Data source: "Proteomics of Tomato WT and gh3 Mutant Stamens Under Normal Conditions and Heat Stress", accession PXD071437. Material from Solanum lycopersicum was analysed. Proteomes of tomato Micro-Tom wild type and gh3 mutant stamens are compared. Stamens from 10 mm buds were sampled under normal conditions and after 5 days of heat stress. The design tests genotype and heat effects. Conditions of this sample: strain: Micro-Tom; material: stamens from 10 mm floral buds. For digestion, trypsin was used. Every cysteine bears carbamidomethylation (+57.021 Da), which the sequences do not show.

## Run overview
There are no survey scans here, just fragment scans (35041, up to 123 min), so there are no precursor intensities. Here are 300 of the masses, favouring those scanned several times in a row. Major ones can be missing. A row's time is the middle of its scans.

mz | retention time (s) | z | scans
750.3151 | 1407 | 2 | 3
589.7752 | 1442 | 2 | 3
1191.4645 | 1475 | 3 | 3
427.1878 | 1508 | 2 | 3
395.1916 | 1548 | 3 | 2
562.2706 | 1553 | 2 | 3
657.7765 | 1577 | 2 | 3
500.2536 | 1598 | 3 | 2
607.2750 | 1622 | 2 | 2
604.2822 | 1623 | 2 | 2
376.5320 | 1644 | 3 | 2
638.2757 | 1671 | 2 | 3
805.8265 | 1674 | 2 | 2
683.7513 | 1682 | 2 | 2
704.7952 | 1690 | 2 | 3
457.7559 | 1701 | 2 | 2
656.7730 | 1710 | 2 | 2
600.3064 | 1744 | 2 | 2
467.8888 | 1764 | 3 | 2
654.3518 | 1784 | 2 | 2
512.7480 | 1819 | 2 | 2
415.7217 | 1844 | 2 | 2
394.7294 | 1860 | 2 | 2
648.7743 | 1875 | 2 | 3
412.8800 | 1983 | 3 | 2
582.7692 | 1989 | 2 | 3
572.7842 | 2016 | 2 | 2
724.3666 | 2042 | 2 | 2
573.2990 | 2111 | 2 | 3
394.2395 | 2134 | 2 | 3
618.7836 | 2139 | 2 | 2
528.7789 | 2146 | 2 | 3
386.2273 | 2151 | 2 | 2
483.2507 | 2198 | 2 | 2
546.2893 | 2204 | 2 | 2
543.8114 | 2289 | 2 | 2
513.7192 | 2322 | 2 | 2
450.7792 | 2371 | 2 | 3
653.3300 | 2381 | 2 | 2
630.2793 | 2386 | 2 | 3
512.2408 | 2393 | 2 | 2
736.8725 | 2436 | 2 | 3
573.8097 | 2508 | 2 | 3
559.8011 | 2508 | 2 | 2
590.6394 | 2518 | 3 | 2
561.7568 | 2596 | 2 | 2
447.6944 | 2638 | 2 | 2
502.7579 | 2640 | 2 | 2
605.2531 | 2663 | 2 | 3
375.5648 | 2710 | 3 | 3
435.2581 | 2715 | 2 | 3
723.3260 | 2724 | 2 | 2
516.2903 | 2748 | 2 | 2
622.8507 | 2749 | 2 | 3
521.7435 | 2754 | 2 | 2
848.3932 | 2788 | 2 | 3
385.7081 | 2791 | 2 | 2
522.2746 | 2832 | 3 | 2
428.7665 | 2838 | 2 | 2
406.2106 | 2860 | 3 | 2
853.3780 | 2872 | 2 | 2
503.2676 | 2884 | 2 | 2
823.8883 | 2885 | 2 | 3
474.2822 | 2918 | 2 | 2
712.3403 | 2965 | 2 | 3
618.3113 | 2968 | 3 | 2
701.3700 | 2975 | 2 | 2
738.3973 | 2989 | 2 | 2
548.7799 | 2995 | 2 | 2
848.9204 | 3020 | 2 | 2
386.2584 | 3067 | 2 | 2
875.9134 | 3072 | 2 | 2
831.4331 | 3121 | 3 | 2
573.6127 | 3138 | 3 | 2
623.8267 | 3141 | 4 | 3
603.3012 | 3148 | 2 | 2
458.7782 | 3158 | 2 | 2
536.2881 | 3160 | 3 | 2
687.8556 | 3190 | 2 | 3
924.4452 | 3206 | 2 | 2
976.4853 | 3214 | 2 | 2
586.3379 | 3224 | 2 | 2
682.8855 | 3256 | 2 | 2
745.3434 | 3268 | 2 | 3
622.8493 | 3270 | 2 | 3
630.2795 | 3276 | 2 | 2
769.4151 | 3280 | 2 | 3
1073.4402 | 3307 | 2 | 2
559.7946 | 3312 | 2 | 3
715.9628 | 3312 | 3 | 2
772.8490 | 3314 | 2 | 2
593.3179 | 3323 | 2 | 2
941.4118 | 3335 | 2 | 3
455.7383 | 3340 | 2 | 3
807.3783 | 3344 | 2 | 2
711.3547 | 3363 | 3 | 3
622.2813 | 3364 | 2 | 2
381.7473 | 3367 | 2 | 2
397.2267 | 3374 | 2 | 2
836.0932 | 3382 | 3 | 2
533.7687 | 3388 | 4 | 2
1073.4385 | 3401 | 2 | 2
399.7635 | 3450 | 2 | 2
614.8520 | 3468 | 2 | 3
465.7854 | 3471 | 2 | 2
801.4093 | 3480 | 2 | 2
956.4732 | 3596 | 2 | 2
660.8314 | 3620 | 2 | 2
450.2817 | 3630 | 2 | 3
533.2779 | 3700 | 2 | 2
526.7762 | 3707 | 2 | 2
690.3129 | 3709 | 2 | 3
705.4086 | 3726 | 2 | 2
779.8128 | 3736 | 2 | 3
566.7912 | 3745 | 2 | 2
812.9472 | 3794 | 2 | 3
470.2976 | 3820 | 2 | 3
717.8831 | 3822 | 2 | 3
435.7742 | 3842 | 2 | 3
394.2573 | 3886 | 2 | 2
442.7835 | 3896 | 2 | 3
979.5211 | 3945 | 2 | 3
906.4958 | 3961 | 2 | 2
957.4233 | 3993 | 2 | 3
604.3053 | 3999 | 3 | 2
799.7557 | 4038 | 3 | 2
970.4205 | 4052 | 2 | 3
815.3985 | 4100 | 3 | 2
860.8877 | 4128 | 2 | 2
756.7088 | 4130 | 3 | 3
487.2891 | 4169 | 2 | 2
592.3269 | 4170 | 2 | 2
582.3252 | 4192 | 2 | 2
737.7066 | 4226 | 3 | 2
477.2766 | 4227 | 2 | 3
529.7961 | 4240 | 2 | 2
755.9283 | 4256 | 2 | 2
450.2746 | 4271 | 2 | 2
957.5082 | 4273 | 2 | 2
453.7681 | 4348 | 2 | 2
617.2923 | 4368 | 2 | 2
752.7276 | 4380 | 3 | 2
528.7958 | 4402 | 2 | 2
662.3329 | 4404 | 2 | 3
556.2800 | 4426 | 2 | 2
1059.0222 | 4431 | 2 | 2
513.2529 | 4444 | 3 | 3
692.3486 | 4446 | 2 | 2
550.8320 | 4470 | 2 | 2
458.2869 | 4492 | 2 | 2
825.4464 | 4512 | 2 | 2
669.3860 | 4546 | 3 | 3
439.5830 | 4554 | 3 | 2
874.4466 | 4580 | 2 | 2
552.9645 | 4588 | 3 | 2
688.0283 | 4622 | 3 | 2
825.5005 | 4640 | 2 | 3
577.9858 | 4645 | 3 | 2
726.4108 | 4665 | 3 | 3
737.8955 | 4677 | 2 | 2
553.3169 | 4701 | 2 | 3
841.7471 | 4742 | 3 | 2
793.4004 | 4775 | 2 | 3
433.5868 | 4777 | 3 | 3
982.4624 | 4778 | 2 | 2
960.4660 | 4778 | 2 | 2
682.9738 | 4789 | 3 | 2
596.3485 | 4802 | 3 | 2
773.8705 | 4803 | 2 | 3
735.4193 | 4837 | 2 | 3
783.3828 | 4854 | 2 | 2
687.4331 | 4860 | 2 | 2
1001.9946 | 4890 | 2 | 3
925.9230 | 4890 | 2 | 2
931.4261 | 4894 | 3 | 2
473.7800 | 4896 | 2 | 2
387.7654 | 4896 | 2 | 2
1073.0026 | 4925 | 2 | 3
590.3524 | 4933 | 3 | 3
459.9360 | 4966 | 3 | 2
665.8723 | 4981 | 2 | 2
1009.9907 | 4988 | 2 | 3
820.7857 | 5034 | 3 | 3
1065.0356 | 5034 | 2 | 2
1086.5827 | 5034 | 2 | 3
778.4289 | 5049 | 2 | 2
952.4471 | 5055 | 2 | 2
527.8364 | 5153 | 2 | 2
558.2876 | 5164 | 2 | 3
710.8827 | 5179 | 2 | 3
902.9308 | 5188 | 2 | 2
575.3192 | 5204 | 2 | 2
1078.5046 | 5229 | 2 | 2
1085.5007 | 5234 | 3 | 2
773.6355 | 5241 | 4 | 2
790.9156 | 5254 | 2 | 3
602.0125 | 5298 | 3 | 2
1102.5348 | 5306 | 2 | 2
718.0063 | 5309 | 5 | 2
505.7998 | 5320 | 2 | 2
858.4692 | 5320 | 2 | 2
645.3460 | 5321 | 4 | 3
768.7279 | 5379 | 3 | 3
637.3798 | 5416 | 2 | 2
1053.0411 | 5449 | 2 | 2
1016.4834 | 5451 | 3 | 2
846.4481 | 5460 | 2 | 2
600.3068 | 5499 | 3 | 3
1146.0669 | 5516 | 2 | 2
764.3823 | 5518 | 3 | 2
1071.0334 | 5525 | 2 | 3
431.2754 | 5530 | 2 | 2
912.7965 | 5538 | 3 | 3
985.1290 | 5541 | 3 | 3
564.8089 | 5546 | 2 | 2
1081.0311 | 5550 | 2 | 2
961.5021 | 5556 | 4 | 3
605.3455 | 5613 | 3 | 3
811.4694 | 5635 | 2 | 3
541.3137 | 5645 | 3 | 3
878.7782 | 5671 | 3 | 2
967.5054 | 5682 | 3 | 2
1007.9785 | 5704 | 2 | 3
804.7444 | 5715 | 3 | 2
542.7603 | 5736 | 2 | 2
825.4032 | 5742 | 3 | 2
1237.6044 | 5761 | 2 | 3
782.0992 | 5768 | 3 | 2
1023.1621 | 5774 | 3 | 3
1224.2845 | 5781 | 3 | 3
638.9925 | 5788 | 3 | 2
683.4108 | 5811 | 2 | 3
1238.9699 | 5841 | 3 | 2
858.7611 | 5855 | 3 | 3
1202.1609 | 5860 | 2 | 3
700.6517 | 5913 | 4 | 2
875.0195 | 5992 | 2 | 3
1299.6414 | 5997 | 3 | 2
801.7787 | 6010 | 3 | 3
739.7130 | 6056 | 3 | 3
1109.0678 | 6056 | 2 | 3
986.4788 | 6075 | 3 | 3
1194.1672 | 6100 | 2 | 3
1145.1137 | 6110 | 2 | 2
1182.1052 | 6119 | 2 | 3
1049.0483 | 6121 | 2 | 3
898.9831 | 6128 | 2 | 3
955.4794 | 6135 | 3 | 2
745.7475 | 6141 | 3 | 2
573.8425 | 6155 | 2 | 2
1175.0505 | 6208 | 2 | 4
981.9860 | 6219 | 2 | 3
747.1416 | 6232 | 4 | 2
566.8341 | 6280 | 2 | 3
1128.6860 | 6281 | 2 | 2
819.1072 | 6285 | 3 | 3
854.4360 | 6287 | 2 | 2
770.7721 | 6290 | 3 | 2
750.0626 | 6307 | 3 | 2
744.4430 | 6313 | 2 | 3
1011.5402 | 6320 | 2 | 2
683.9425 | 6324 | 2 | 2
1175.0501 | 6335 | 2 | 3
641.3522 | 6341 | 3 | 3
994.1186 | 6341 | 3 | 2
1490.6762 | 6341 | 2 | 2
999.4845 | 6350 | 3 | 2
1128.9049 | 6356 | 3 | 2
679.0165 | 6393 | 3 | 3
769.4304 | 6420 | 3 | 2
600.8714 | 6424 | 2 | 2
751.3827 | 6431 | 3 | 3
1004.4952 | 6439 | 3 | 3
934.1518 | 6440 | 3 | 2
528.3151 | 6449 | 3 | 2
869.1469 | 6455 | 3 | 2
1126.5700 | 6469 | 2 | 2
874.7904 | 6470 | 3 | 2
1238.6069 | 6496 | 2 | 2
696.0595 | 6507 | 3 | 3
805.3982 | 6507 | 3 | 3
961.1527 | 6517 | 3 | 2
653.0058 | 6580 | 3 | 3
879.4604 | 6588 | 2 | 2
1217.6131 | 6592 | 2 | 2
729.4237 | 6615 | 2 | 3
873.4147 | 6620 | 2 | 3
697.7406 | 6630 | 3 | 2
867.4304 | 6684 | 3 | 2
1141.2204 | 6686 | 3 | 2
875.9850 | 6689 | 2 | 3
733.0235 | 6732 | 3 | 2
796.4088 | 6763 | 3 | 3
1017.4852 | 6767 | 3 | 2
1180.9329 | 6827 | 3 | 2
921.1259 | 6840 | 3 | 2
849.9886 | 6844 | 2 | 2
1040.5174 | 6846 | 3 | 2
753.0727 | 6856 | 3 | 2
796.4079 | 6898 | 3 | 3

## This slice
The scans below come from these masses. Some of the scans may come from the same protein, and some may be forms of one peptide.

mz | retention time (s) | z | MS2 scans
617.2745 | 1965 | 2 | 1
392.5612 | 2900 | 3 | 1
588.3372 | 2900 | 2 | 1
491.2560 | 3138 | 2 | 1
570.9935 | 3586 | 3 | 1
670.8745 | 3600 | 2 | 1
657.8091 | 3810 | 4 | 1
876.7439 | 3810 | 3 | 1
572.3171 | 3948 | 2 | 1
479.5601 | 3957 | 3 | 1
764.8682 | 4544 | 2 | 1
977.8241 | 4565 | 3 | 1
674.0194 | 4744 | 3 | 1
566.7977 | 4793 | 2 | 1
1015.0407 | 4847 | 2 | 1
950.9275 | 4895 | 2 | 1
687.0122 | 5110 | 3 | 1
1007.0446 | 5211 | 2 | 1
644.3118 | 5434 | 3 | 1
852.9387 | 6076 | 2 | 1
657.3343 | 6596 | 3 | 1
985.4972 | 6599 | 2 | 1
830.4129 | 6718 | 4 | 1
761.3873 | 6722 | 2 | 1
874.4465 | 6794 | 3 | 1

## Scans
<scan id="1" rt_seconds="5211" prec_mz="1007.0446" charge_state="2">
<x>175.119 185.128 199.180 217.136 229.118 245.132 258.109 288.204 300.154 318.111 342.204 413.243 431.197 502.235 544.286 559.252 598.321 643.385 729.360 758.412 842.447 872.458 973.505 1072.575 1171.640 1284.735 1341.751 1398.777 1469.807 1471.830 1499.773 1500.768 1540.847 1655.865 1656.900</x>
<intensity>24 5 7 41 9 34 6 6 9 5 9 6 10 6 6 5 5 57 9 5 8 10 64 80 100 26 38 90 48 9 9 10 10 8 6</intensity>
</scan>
Explained peaks: y1 at 175.119 | internal-AI at 185.128 | a2 at 217.136 | internal-LD at 229.118 | b2 at 245.132 | internal-DAA at 258.109 | y2 at 288.204 | internal-LDA at 300.154 | internal-LLD at 342.204 | b5 at 544.286 | y6 at 643.385 | b8 at 729.360 | y7 at 758.412 | b9 at 842.447 | y8 at 872.458 | y9 at 973.505 | y10 at 1072.575 | y11 at 1171.640 | y12 at 1284.735 | y13 at 1341.751 | y14 at 1398.777 | y15 at 1469.807 | y16 at 1540.847 | y17 at 1655.865
Plausible peptides:
1) MLLDAAGGIVVTNDGNAILR (confidence 0.99)
Protein: T-complex protein 1 subunit gamma (LOC101246428, A0A3Q7GLM4)

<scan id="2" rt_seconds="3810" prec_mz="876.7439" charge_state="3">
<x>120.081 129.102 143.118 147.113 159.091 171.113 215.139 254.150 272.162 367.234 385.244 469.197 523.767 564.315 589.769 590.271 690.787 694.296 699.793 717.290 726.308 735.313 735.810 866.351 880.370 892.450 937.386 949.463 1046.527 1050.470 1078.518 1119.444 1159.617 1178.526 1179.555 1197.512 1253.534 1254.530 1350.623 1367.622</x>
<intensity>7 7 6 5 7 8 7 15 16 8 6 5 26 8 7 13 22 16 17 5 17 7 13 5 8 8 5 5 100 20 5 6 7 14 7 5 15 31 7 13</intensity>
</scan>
Explained peaks: imm W at 159.091 | b7 at 694.296 | b8 at 880.370 | y7 at 892.450 | b10 at 1050.470 | y9 at 1078.518 | y10 at 1179.555 | y12 at 1350.623
Plausible peptides:
1) HANGENAWIGIDGNTGEITDMKER (confidence 0.85)
Protein: T-complex protein 1 subunit gamma (LOC101246428, A0A3Q7GLM4)

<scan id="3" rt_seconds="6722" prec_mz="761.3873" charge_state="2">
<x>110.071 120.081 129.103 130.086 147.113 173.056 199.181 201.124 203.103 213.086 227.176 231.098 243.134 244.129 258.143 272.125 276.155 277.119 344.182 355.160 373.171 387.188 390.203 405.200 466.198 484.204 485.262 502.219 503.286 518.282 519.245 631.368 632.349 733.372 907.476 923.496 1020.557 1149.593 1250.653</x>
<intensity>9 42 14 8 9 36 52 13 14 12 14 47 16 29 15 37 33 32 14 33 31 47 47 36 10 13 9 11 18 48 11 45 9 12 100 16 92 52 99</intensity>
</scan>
Explained peaks: imm F at 120.081 | y1-H2O at 129.103 | y1-NH3 at 130.086 | y1 at 147.113 | b2 at 173.056 | internal-LL-CO at 199.181 | internal-VT at 201.124 | internal-TE-CO at 203.103 | internal-TE-H2O at 213.086 | internal-LL at 227.176 | internal-TE at 231.098 | internal-EL at 243.134 | a3 at 244.129 | y2-H2O at 258.143 | b3 at 272.125 | y2 at 276.155 | internal-FE at 277.119 | internal-TEL at 344.182 | b4-H2O at 355.160 | b4 at 373.171 | y3-H2O at 387.188 | internal-ELF at 390.203 | y3 at 405.200 | b5-H2O at 484.204 | internal-ELLE at 485.262 | b5 at 502.219 | internal-LFEL at 503.286 | y4 at 518.282 | internal-ELFE at 519.245 | y5 at 631.368 | y7 at 907.476 | y8 at 1020.557 | y9 at 1149.593 | y10 at 1250.653
Plausible peptides:
1) DGVTELFELLEEK (confidence 0.99)
Protein: 5'-nucleotidase (A0A3Q7JHT7)

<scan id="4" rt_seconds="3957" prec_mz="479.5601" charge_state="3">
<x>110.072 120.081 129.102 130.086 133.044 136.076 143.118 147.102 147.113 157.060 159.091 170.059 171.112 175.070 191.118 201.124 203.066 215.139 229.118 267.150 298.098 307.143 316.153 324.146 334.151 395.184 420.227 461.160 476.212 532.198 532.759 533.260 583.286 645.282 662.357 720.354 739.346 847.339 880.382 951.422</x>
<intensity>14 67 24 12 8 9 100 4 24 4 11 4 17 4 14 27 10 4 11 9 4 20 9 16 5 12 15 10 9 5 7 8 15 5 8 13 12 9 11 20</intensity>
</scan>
Explained peaks: imm H at 110.072 | y1-H2O at 129.102 | y1-NH3 at 130.086 | imm C(cam) at 133.044 | imm Y at 136.076 | a2 at 143.118 | y1 at 147.113 | b2 at 171.112 | internal-SD-CO at 175.070 | internal-LS at 201.124 | internal-SD at 203.066 | internal-DL at 229.118 | internal-CH at 298.098 | y2 at 307.143 | internal-LSD at 316.153 | y3 at 420.227 | internal-CHY at 461.160 | y7^2 at 476.212 | internal-ACHY at 532.198 | y8^2 at 532.759 | y8^2+i at 533.260 | y4 at 583.286 | y5 at 720.354 | y6 at 880.382 | y7 at 951.422
Plausible peptides:
1) GLSDLACHYLCK (confidence 0.99)
Protein: T-complex protein 1 subunit gamma (LOC101246428, A0A3Q7GLM4)

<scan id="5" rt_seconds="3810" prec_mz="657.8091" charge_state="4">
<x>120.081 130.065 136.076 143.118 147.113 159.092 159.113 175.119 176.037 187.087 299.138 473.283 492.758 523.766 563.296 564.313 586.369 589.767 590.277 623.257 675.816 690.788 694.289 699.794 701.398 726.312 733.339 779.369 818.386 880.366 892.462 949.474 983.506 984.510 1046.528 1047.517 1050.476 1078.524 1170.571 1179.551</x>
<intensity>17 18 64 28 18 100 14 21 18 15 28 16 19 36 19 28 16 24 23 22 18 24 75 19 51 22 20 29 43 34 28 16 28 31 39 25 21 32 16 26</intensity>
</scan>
The same neutral mass as scan 2, in a different charge state and at about the same time. Shared peaks include that scan's b7, b8, b10, y7, y9 and y10.
Explained peaks: imm W at 159.092 | y1 at 175.119 | y4 at 563.296 | y10^2 at 590.277 | b6 at 623.257 | y12^2 at 675.816 | b7 at 694.289 | y13^2 at 733.339 | y6 at 779.369 | y15^2 at 818.386 | b8 at 880.366 | y7 at 892.462 | b10 at 1050.476 | y9 at 1078.524 | y10 at 1179.551
Plausible peptides:
1) HANGENAWIGIDGNTGEITDMKER (confidence 0.99)
Protein: T-complex protein 1 subunit gamma (LOC101246428, A0A3Q7GLM4)

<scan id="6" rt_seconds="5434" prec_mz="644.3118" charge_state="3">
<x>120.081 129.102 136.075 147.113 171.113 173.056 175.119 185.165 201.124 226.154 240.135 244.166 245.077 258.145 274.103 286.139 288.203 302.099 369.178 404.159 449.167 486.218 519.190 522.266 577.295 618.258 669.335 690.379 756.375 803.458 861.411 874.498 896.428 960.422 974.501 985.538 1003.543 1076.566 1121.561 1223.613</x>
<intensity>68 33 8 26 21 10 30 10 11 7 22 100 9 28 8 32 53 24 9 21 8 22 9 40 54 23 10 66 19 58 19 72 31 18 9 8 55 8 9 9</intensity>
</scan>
Explained peaks: imm F at 120.081 | y1-H2O at 129.102 | y1 at 147.113 | b2 at 171.113 | y2-H2O at 226.154 | y2 at 244.166 | a3 at 258.145 | b3 at 286.139 | internal-GDE at 302.099 | internal-DCK at 404.159 | internal-GDEF at 449.167 | internal-DCKD at 519.190 | y7 at 861.411 | y8 at 974.501 | y9 at 1121.561
Plausible peptides:
1) IGDEFFTFIVDCKDPK (confidence 0.90)
Protein: T-complex protein 1 subunit gamma (LOC101246428, A0A3Q7GLM4)

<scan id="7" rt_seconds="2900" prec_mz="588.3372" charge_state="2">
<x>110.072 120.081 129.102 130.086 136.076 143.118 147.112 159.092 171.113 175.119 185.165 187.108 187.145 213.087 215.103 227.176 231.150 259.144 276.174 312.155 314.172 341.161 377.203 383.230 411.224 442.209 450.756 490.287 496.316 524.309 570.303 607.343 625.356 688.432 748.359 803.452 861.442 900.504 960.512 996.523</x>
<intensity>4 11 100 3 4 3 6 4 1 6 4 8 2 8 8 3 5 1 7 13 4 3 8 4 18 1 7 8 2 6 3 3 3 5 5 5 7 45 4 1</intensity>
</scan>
Explained peaks: imm F at 120.081 | y1-H2O at 129.102 | y1-NH3 at 130.086 | y1 at 147.112 | b2-NH3 at 259.144 | b2 at 276.174 | internal-PDV at 312.155 | internal-DVV at 314.172 | y3 at 377.203 | internal-PDVV at 411.224 | b8^2 at 450.756 | y4 at 490.287 | internal-PDVVI at 524.309 | b5-NH3 at 570.303 | internal-PDVVIT at 625.356 | y6 at 688.432 | y7 at 803.452 | b8 at 900.504
Plausible peptides:
1) FKPDVVITEK (confidence 0.99)
Protein: T-complex protein 1 subunit gamma (LOC101246428, A0A3Q7GLM4)

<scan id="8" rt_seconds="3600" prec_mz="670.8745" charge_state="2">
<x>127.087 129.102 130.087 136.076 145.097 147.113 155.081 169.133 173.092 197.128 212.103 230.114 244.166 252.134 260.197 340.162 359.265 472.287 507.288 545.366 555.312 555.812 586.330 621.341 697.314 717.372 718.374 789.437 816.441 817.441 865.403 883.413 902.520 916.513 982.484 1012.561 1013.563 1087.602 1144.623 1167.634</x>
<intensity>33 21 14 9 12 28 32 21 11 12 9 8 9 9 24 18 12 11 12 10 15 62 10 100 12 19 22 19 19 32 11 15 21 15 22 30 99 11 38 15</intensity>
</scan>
Explained peaks: internal-PG-CO at 127.087 | y1-H2O at 129.102 | y1-NH3 at 130.087 | y1 at 147.113 | internal-PG at 155.081 | a2 at 169.133 | b2 at 197.128 | internal-PGG at 212.103 | y2 at 260.197 | internal-PGGQ at 340.162 | y3 at 359.265 | y5 at 545.366 | y12^2 at 621.341 | y7 at 789.437 | b9-H2O at 865.403 | b9 at 883.413 | y8 at 902.520 | b10 at 982.484 | y9-H2O at 1012.561 | y10 at 1087.602 | y11 at 1144.623
Plausible peptides:
1) VPGGQLEDSVVLK (confidence 0.99)
Protein: T-complex protein 1 subunit gamma (LOC101246428, A0A3Q7GLM4)

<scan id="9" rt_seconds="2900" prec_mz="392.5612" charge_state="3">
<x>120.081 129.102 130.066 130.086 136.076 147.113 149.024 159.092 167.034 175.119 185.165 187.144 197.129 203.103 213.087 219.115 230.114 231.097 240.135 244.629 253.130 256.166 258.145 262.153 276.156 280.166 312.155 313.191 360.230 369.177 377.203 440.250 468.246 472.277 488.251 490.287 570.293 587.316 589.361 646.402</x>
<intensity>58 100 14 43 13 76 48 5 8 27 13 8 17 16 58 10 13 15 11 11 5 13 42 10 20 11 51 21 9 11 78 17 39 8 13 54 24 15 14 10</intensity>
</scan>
The same neutral mass as scan 7, in a different charge state and at about the same time. Recurring here: that scan's y1, y3 and y4.
Explained peaks: imm F at 120.081 | y1-H2O at 129.102 | y1-NH3 at 130.086 | y1 at 147.113 | internal-TE-CO at 203.103 | internal-PD at 213.087 | internal-TE at 231.097 | b4^2 at 244.629 | y2-H2O at 258.145 | y2 at 276.156 | internal-PDV at 312.155 | y3 at 377.203 | internal-KPDV at 440.250 | y4-H2O at 472.277 | b4 at 488.251 | y4 at 490.287 | b5-NH3 at 570.293 | b5 at 587.316 | y5 at 589.361
Plausible peptides:
1) FKPDVVITEK (confidence 0.99)
Protein: T-complex protein 1 subunit gamma (LOC101246428, A0A3Q7GLM4)

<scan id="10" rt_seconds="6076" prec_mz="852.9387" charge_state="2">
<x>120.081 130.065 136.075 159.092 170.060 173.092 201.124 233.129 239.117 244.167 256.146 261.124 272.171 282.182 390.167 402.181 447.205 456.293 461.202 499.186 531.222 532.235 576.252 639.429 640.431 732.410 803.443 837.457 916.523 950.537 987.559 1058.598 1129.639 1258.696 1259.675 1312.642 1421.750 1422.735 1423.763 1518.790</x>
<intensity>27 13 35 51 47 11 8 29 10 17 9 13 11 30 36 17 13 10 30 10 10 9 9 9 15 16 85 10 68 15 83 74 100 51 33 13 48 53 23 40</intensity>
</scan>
Explained peaks: imm F at 120.081 | imm Y at 136.075 | imm W at 159.092 | internal-PY-CO at 233.129 | a2 at 256.146 | internal-PY at 261.124 | y2 at 272.171 | internal-AIP at 282.182 | internal-PYE at 390.167 | b3 at 447.205 | y4 at 456.293 | internal-PYEA at 461.202 | b4 at 576.252 | y6 at 732.410 | y7 at 803.443 | y8 at 916.523 | y9 at 987.559 | y10 at 1058.598 | y11 at 1129.639 | y12 at 1258.696 | y13 at 1421.750 | y14 at 1518.790
Plausible peptides:
1) WPYEAAAIAFEAIPR (confidence 0.99)
Protein: T-complex protein 1 subunit gamma (LOC101246428, A0A3Q7GLM4)

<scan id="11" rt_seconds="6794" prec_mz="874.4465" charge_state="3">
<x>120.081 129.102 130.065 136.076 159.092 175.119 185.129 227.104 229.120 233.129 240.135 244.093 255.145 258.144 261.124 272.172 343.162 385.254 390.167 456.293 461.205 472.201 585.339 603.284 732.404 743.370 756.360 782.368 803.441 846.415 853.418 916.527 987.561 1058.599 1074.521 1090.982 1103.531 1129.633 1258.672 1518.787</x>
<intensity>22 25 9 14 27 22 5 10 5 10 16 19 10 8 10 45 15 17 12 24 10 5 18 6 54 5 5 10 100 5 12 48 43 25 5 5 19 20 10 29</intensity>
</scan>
Relative to scan 10, the neutral mass is about 916.45 Da heavier. Recurring here: scan 10's y6, y7, y8, y9, y10, y11, y12 and y14.
Explained peaks: imm F at 120.081 | imm Y at 136.076 | imm W at 159.092 | y1 at 175.119 | internal-AI at 185.129 | internal-VE at 229.120 | internal-PY-CO at 233.129 | internal-EK-H2O at 240.135 | b3-H2O at 244.093 | y2-NH3 at 255.145 | internal-EK at 258.144 | internal-PY at 261.124 | y2 at 272.172 | b4-H2O at 343.162 | y3 at 385.254 | internal-PYE at 390.167 | y4 at 456.293 | internal-PYEA at 461.205 | b5-H2O at 472.201 | y5 at 585.339 | y6 at 732.404 | b14^2 at 782.368 | y7 at 803.441 | b16^2 at 853.418 | y8 at 916.527 | y9 at 987.561 | y10 at 1058.599 | b20-H2O^2 at 1074.521 | b10 at 1103.531 | y11 at 1129.633 | y12 at 1258.672 | y14 at 1518.787
Plausible peptides:
1) SSSVEGIEKWPYEAAAIAFEAIPR (confidence 0.99)
Protein: T-complex protein 1 subunit gamma (LOC101246428, A0A3Q7GLM4)

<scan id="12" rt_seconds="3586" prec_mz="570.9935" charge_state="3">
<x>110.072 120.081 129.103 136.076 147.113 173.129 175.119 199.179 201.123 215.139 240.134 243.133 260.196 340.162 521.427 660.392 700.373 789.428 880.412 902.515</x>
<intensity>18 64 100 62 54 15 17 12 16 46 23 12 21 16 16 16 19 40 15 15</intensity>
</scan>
Relative to scan 8, this peptide measures about 370.22 Da heavier. Recurring here: that scan's y1, y2, y7 and y8.
Explained peaks: y1-H2O at 129.103 | y1 at 147.113 | a2 at 215.139 | b2 at 243.133 | y2 at 260.196 | internal-PGGQ at 340.162 | y6 at 660.392 | y7 at 789.428 | y8 at 902.515
Plausible peptides:
1) IEKVPGGQLEDSVVLK (confidence 0.90)
Protein: T-complex protein 1 subunit gamma (LOC101246428, A0A3Q7GLM4)

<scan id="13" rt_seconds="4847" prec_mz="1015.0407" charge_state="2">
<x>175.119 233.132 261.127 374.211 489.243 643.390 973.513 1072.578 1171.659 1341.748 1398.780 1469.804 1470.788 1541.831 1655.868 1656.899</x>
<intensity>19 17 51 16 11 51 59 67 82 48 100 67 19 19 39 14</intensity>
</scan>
Relative to scan 1, this peptide measures about 15.99 Da heavier. Shared peaks include scan 1's y6, y9, y10, y11, y13, y14, y15 and y17. Shifted by that mass: scan 1's b2 to 261.127.
Explained peaks: y1 at 175.119 | a2 at 233.132 | b2 at 261.127 | b3 at 374.211 | b4 at 489.243 | y6 at 643.390 | y9 at 973.513 | y10 at 1072.578 | y11 at 1171.659 | y13 at 1341.748 | y14 at 1398.780 | y15 at 1469.804 | y17 at 1655.868
Plausible peptides:
1) M(+15.99)LLDAAGGIVVTNDGNAILR (confidence 0.99)
Protein: T-complex protein 1 subunit gamma (LOC101246428, A0A3Q7GLM4)

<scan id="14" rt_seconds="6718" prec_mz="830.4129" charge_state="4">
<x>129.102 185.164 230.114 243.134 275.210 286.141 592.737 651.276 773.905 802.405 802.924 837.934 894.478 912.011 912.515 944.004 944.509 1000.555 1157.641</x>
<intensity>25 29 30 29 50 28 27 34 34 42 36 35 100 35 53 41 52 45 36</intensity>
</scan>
Explained peaks: y1-H2O at 129.102 | b2 at 230.114 | y2 at 275.210 | internal-EVG at 286.141 | y13^2 at 773.905 | y15^2 at 837.934 | y16^2 at 894.478 | y17-CH4SO^2 at 912.011 | y17-CH4SO^2+i at 912.515 | y17^2 at 944.004 | y17^2+i at 944.509 | y18^2 at 1000.555 | y10 at 1157.641
Plausible peptides:
1) TQDEEVGDGTTSVIVLAGEM(+15.99)LHVAEAFIDKK (confidence 0.90)
Protein: T-complex protein 1 subunit gamma (LOC101246428, A0A3Q7GLM4)

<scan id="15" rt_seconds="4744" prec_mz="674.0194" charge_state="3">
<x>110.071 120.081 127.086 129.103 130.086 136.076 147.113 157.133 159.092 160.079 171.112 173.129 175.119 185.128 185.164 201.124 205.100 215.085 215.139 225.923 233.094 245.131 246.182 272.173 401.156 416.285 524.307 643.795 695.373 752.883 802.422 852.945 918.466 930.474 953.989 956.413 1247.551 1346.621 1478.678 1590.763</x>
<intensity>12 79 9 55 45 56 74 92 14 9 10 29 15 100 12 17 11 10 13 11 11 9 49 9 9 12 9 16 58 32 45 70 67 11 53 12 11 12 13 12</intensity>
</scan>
Explained peaks: y1-H2O at 129.103 | y1-NH3 at 130.086 | y1 at 147.113 | a2 at 157.133 | internal-LG at 171.112 | internal-TV-CO at 173.129 | b2 at 185.128 | internal-TV at 201.124 | internal-MT-CO at 205.100 | internal-MT-H2O at 215.085 | internal-MT at 233.094 | internal-ML at 245.131 | y2 at 246.182 | y4 at 416.285 | y12^2 at 695.373 | y13^2 at 752.883 | y14^2 at 802.422 | y15^2 at 852.945 | y16^2 at 918.466 | y17^2 at 953.989
Plausible peptides:
1) IAMTVDVEDRETMLGLVK (confidence 0.99)
Protein: T-complex protein 1 subunit gamma (LOC101246428, A0A3Q7GLM4)

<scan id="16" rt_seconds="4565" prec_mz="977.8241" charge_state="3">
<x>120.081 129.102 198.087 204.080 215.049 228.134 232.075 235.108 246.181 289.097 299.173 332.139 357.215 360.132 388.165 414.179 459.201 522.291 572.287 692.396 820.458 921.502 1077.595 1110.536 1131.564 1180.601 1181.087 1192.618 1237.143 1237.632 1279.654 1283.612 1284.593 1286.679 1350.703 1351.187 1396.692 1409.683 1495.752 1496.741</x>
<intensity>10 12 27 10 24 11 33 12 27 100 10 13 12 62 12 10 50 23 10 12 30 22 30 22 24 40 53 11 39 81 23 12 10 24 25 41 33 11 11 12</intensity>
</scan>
Explained peaks: imm F at 120.081 | y1-H2O at 129.102 | a2 at 204.080 | internal-GAV at 228.134 | b2 at 232.075 | y2 at 246.181 | b3 at 289.097 | internal-GAGL at 299.173 | a4 at 332.139 | y3-H2O at 357.215 | b4 at 360.132 | internal-CGAV at 388.165 | b5 at 459.201 | y4 at 522.291 | b6 at 572.287 | y6 at 692.396 | y8 at 820.458 | y9 at 921.502 | y11 at 1077.595 | y22^2 at 1180.601 | y12 at 1192.618 | y23^2 at 1237.143 | y13 at 1279.654 | y24^2 at 1286.679 | y26^2 at 1350.703
Plausible peptides:
1) ACGAVIVNRPDELQESDVGTGAGLFEVK (confidence 0.90)
Protein: T-complex protein 1 subunit gamma (LOC101246428, A0A3Q7GLM4)

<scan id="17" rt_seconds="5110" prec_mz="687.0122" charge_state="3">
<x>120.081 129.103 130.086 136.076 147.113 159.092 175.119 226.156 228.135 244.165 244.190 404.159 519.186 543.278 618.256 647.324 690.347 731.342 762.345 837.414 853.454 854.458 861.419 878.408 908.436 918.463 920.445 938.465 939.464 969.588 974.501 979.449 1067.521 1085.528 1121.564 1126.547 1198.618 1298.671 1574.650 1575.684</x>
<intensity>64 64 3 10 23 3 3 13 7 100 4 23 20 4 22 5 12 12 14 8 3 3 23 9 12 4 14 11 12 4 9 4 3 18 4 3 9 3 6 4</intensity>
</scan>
Relative to scan 6, this peptide measures about 128.10 Da heavier. Recurring here: scan 6's y1, y2, y7, y8 and y9.
Explained peaks: imm F at 120.081 | y1-H2O at 129.103 | y1-NH3 at 130.086 | y1 at 147.113 | y2-H2O at 226.156 | y2 at 244.165 | internal-DCK at 404.159 | internal-DCKD at 519.186 | b5 at 543.278 | y5 at 647.324 | b6 at 690.347 | y6 at 762.345 | b7 at 837.414 | y7 at 861.419 | b15^2 at 908.436 | b8-H2O at 920.445 | b8 at 938.465 | b8+i at 939.464 | y8 at 974.501 | b9-H2O at 1067.521 | b9 at 1085.528 | y9 at 1121.564 | b10 at 1198.618
Plausible peptides:
1) KIGDEFFTFIVDCKDPK (confidence 0.99)
Protein: T-complex protein 1 subunit gamma (LOC101246428, A0A3Q7GLM4)

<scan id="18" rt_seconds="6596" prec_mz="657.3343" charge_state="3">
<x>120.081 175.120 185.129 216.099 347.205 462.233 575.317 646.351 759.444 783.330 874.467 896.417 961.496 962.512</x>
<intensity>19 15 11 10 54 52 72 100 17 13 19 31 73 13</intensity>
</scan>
Explained peaks: imm F at 120.081 | y1 at 175.120 | internal-LA at 185.129 | internal-SQ at 216.099 | y3 at 347.205 | y4 at 462.233 | y5 at 575.317 | y6 at 646.351 | y7 at 759.444 | b7 at 783.330 | y8 at 874.467 | b8 at 896.417 | y9 at 961.496
Plausible peptides:
1) FTSQFGDLISDLAIDATR (confidence 0.99)
Protein: T-complex protein 1 subunit gamma (LOC101246428, A0A3Q7GLM4)

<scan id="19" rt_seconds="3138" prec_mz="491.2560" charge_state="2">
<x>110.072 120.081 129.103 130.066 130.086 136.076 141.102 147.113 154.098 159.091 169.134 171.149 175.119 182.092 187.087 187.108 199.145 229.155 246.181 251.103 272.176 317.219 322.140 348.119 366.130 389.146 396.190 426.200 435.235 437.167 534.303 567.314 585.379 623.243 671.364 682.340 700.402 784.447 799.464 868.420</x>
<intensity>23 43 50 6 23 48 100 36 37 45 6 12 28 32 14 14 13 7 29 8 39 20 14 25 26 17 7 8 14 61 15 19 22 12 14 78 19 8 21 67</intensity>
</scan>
Explained peaks: y1-H2O at 129.103 | y1-NH3 at 130.086 | imm Y at 136.076 | y1 at 147.113 | imm W at 159.091 | y2-NH3 at 229.155 | y2 at 246.181 | a2 at 272.176 | y3 at 317.219 | internal-SYA at 322.140 | internal-DSY-H2O at 348.119 | internal-DSY at 366.130 | internal-WDS at 389.146 | y7-NH3^2 at 426.200 | internal-DSYA at 437.167 | y5 at 567.314 | y6 at 682.340 | y7 at 868.420
Plausible peptides:
1) IWDSYAVK (confidence 0.99)
Protein: T-complex protein 1 subunit gamma (LOC101246428, A0A3Q7GLM4)

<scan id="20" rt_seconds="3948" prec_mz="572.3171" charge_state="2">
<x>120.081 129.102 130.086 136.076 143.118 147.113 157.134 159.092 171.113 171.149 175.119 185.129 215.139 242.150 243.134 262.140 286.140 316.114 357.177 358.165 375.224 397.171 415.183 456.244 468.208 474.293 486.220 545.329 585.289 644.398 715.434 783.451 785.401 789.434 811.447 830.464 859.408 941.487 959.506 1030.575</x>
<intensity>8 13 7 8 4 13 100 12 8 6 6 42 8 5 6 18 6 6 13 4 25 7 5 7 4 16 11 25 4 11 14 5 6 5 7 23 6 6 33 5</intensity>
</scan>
Explained peaks: y1-H2O at 129.102 | y1-NH3 at 130.086 | internal-AV-CO at 143.118 | y1 at 147.113 | a2 at 157.134 | internal-AV at 171.113 | b2 at 185.129 | internal-LE-CO at 215.139 | internal-AVA at 242.150 | internal-LE at 243.134 | y2 at 262.140 | internal-DAV at 286.140 | internal-EDA at 316.114 | internal-DAVA at 357.177 | y3 at 375.224 | internal-EDAV at 415.183 | y4 at 474.293 | y5 at 545.329 | y6 at 644.398 | y7 at 715.434 | y8 at 830.464 | y9-H2O at 941.487 | y9 at 959.506
Plausible peptides:
1) ALEDAVAVLDK (confidence 0.99)
Protein: T-complex protein 1 subunit gamma (LOC101246428, A0A3Q7GLM4)

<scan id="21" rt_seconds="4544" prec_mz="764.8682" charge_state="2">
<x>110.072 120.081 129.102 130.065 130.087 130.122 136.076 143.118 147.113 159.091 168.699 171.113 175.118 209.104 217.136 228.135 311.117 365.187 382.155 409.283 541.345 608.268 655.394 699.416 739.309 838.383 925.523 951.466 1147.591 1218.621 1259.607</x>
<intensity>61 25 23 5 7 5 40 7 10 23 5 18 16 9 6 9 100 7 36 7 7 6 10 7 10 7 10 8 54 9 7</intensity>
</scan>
Explained peaks: imm H at 110.072 | y1-H2O at 129.102 | y1-NH3 at 130.087 | y1 at 147.113 | internal-HA at 209.104 | b2 at 311.117 | y3 at 365.187 | b3 at 382.155 | internal-PVLV at 409.283 | y5 at 608.268 | y6 at 739.309 | y7 at 838.383 | y8 at 951.466 | y10 at 1147.591 | y11 at 1218.621
Plausible peptides:
1) (+42.01)-MHAPVLVMQDSMK (confidence 0.99)
Protein: T-complex protein 1 subunit gamma (LOC101246428, A0A3Q7GLM4)

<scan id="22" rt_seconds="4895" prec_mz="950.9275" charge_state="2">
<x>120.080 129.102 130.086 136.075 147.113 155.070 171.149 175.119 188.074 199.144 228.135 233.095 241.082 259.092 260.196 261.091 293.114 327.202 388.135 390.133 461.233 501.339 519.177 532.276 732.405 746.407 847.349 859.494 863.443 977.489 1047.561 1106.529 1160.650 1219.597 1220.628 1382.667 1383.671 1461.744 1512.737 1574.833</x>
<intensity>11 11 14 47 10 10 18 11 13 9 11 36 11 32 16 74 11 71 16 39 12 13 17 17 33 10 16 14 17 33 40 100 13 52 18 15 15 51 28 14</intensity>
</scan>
Explained peaks: y1-H2O at 129.102 | y1-NH3 at 130.086 | imm Y at 136.075 | y1 at 147.113 | a2 at 233.095 | internal-EE-H2O at 241.082 | internal-EE at 259.092 | y2 at 260.196 | b2 at 261.091 | internal-EY at 293.114 | internal-EEE at 388.135 | b3 at 390.133 | y4 at 501.339 | b4 at 519.177 | y6 at 732.405 | y7 at 863.443 | y8 at 977.489 | y9 at 1106.529 | y10 at 1219.597 | y11 at 1382.667 | y11+i at 1383.671
Plausible peptides:
1) MEEEYIENMCAQILK (confidence 0.99)
Protein: T-complex protein 1 subunit gamma (LOC101246428, A0A3Q7GLM4)
Looks chimeric with: VVQLGDEISTLTLADAQK, 2+, precursor 951.01. Ions: b2 at 199.144 | b3 at 327.202 | y4 at 461.233 | y7 at 746.407 | y10 at 1047.561 | y11 at 1160.650 | y14 at 1461.744 | y15 at 1574.833

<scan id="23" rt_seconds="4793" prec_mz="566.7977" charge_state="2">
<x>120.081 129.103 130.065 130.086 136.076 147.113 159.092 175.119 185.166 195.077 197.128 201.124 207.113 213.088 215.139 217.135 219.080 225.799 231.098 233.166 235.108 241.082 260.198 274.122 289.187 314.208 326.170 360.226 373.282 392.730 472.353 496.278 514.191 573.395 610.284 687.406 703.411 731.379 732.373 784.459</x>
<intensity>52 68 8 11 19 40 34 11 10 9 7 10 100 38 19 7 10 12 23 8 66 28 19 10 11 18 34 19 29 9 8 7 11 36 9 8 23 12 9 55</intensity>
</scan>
Explained peaks: y1-H2O at 129.103 | y1-NH3 at 130.086 | y1 at 147.113 | imm W at 159.092 | a2 at 231.098 | b2-H2O at 241.082 | y2 at 260.198 | internal-TVL at 314.208 | y3 at 373.282 | y4 at 472.353 | y5 at 573.395
Plausible peptides:
1) EEDWTVLLK (confidence 0.95)
Protein: T-complex protein 1 subunit gamma (LOC101246428, A0A3Q7GLM4)
Looks chimeric with: SFIPDLVAAAK, 2+, precursor 566.32. Ions: b2 at 235.108 | y3 at 289.187 | y4 at 360.226 | y7 at 687.406 | y8 at 784.459

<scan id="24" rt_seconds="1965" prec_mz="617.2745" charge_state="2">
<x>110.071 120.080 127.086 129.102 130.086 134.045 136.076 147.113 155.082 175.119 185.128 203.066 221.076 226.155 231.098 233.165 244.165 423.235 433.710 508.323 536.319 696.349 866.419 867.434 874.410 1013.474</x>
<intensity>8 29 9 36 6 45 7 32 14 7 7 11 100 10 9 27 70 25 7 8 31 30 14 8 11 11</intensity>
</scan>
Explained peaks: imm H at 110.071 | y1 at 134.045 | b2 at 185.128 | y2-H2O at 203.066 | y2 at 221.076 | internal-TE at 231.098 | b4 at 423.235 | b8-H2O^2 at 433.710 | a5 at 508.323 | b5 at 536.319 | b6 at 696.349 | b8-H2O at 866.419 | b9 at 1013.474
Plausible peptides:
1) LATHLCSTESD (confidence 0.99)
Protein: 5'-nucleotidase (A0A3Q7JHT7)

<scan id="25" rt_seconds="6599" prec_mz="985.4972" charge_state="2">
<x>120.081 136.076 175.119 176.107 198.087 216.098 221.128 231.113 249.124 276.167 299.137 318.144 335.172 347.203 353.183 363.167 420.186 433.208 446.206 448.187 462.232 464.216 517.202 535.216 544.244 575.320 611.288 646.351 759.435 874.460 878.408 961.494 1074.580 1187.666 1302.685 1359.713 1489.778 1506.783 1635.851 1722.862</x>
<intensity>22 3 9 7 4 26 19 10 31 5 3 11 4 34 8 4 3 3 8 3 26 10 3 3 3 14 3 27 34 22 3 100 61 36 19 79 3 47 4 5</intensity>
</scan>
Same neutral mass as scan 18, in a different charge state and at about the same time. Recurring here: scan 18's y1, y3, y4, y5, y6, y7, y8 and y9.
Explained peaks: imm F at 120.081 | y1 at 175.119 | internal-SQ-H2O at 198.087 | internal-SQ at 216.098 | a2 at 221.128 | b2-H2O at 231.113 | b2 at 249.124 | y2 at 276.167 | b3-H2O at 318.144 | y3 at 347.203 | internal-SQF at 363.167 | internal-SQFG at 420.186 | internal-FGDL at 433.208 | b4-H2O at 446.206 | y4 at 462.232 | b4 at 464.216 | y5 at 575.320 | b5 at 611.288 | y6 at 646.351 | y7 at 759.435 | y8 at 874.460 | b8-H2O at 878.408 | y9 at 961.494 | y10 at 1074.580 | y11 at 1187.666 | y12 at 1302.685 | y13 at 1359.713 | y14 at 1506.783
Plausible peptides:
1) FTSQFGDLISDLAIDATR (confidence 0.99)
Protein: T-complex protein 1 subunit gamma (LOC101246428, A0A3Q7GLM4)

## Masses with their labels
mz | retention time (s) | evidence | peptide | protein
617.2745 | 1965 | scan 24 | LATHLCSTESD | 5'-nucleotidase (A0A3Q7JHT7)
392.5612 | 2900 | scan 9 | FKPDVVITEK | T-complex protein 1 subunit gamma (A0A3Q7GLM4)
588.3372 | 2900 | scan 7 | FKPDVVITEK | T-complex protein 1 subunit gamma (A0A3Q7GLM4)
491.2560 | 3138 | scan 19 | IWDSYAVK | T-complex protein 1 subunit gamma (A0A3Q7GLM4)
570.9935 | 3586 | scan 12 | IEKVPGGQLEDSVVLK | T-complex protein 1 subunit gamma (A0A3Q7GLM4)
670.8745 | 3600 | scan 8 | VPGGQLEDSVVLK | T-complex protein 1 subunit gamma (A0A3Q7GLM4)
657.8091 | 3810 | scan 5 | HANGENAWIGIDGNTGEITDMKER | T-complex protein 1 subunit gamma (A0A3Q7GLM4)
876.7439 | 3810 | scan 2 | HANGENAWIGIDGNTGEITDMKER | T-complex protein 1 subunit gamma (A0A3Q7GLM4)
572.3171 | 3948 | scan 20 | ALEDAVAVLDK | T-complex protein 1 subunit gamma (A0A3Q7GLM4)
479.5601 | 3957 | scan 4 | GLSDLACHYLCK | T-complex protein 1 subunit gamma (A0A3Q7GLM4)
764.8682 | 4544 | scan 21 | (+42.01)-MHAPVLVMQDSMK | T-complex protein 1 subunit gamma (A0A3Q7GLM4)
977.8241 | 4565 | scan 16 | ACGAVIVNRPDELQESDVGTGAGLFEVK | T-complex protein 1 subunit gamma (A0A3Q7GLM4)
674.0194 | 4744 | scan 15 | IAMTVDVEDRETMLGLVK | T-complex protein 1 subunit gamma (A0A3Q7GLM4)
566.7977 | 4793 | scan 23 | EEDWTVLLK | T-complex protein 1 subunit gamma (A0A3Q7GLM4)
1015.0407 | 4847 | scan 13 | M(+15.99)LLDAAGGIVVTNDGNAILR | T-complex protein 1 subunit gamma (A0A3Q7GLM4)
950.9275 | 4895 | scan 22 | MEEEYIENMCAQILK | T-complex protein 1 subunit gamma (A0A3Q7GLM4)
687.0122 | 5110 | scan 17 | KIGDEFFTFIVDCKDPK | T-complex protein 1 subunit gamma (A0A3Q7GLM4)
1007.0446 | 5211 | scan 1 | MLLDAAGGIVVTNDGNAILR | T-complex protein 1 subunit gamma (A0A3Q7GLM4)
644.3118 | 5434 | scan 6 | IGDEFFTFIVDCKDPK | T-complex protein 1 subunit gamma (A0A3Q7GLM4)
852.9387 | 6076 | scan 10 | WPYEAAAIAFEAIPR | T-complex protein 1 subunit gamma (A0A3Q7GLM4)
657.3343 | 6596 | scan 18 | FTSQFGDLISDLAIDATR | T-complex protein 1 subunit gamma (A0A3Q7GLM4)
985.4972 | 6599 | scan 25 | FTSQFGDLISDLAIDATR | T-complex protein 1 subunit gamma (A0A3Q7GLM4)
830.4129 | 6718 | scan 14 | TQDEEVGDGTTSVIVLAGEM(+15.99)LHVAEAFIDKK | T-complex protein 1 subunit gamma (A0A3Q7GLM4)
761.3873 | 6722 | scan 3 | DGVTELFELLEEK | 5'-nucleotidase (A0A3Q7JHT7)
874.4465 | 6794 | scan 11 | SSSVEGIEKWPYEAAAIAFEAIPR | T-complex protein 1 subunit gamma (A0A3Q7GLM4)

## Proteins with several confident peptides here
- Scans 1, 2, 4, 5, 6, 7, 8, 9, 10, 11, 12, 13, 14, 15, 16, 17, 18, 19, 20, 21, 22, 23 and 25: 19 peptides of T-complex protein 1 subunit gamma (LOC101246428, A0A3Q7GLM4). These scans cover residues 1-13, 47-66, 84-114, 127-155, 162-179, 200-215, 261-306, 326-370, 426-449, 470-493 and 495-502 of its 557 residues.
- Scans 3 and 24: 2 peptides of 5'-nucleotidase (A0A3Q7JHT7). These scans cover residues 173-185 and 335-345 of its 345 residues.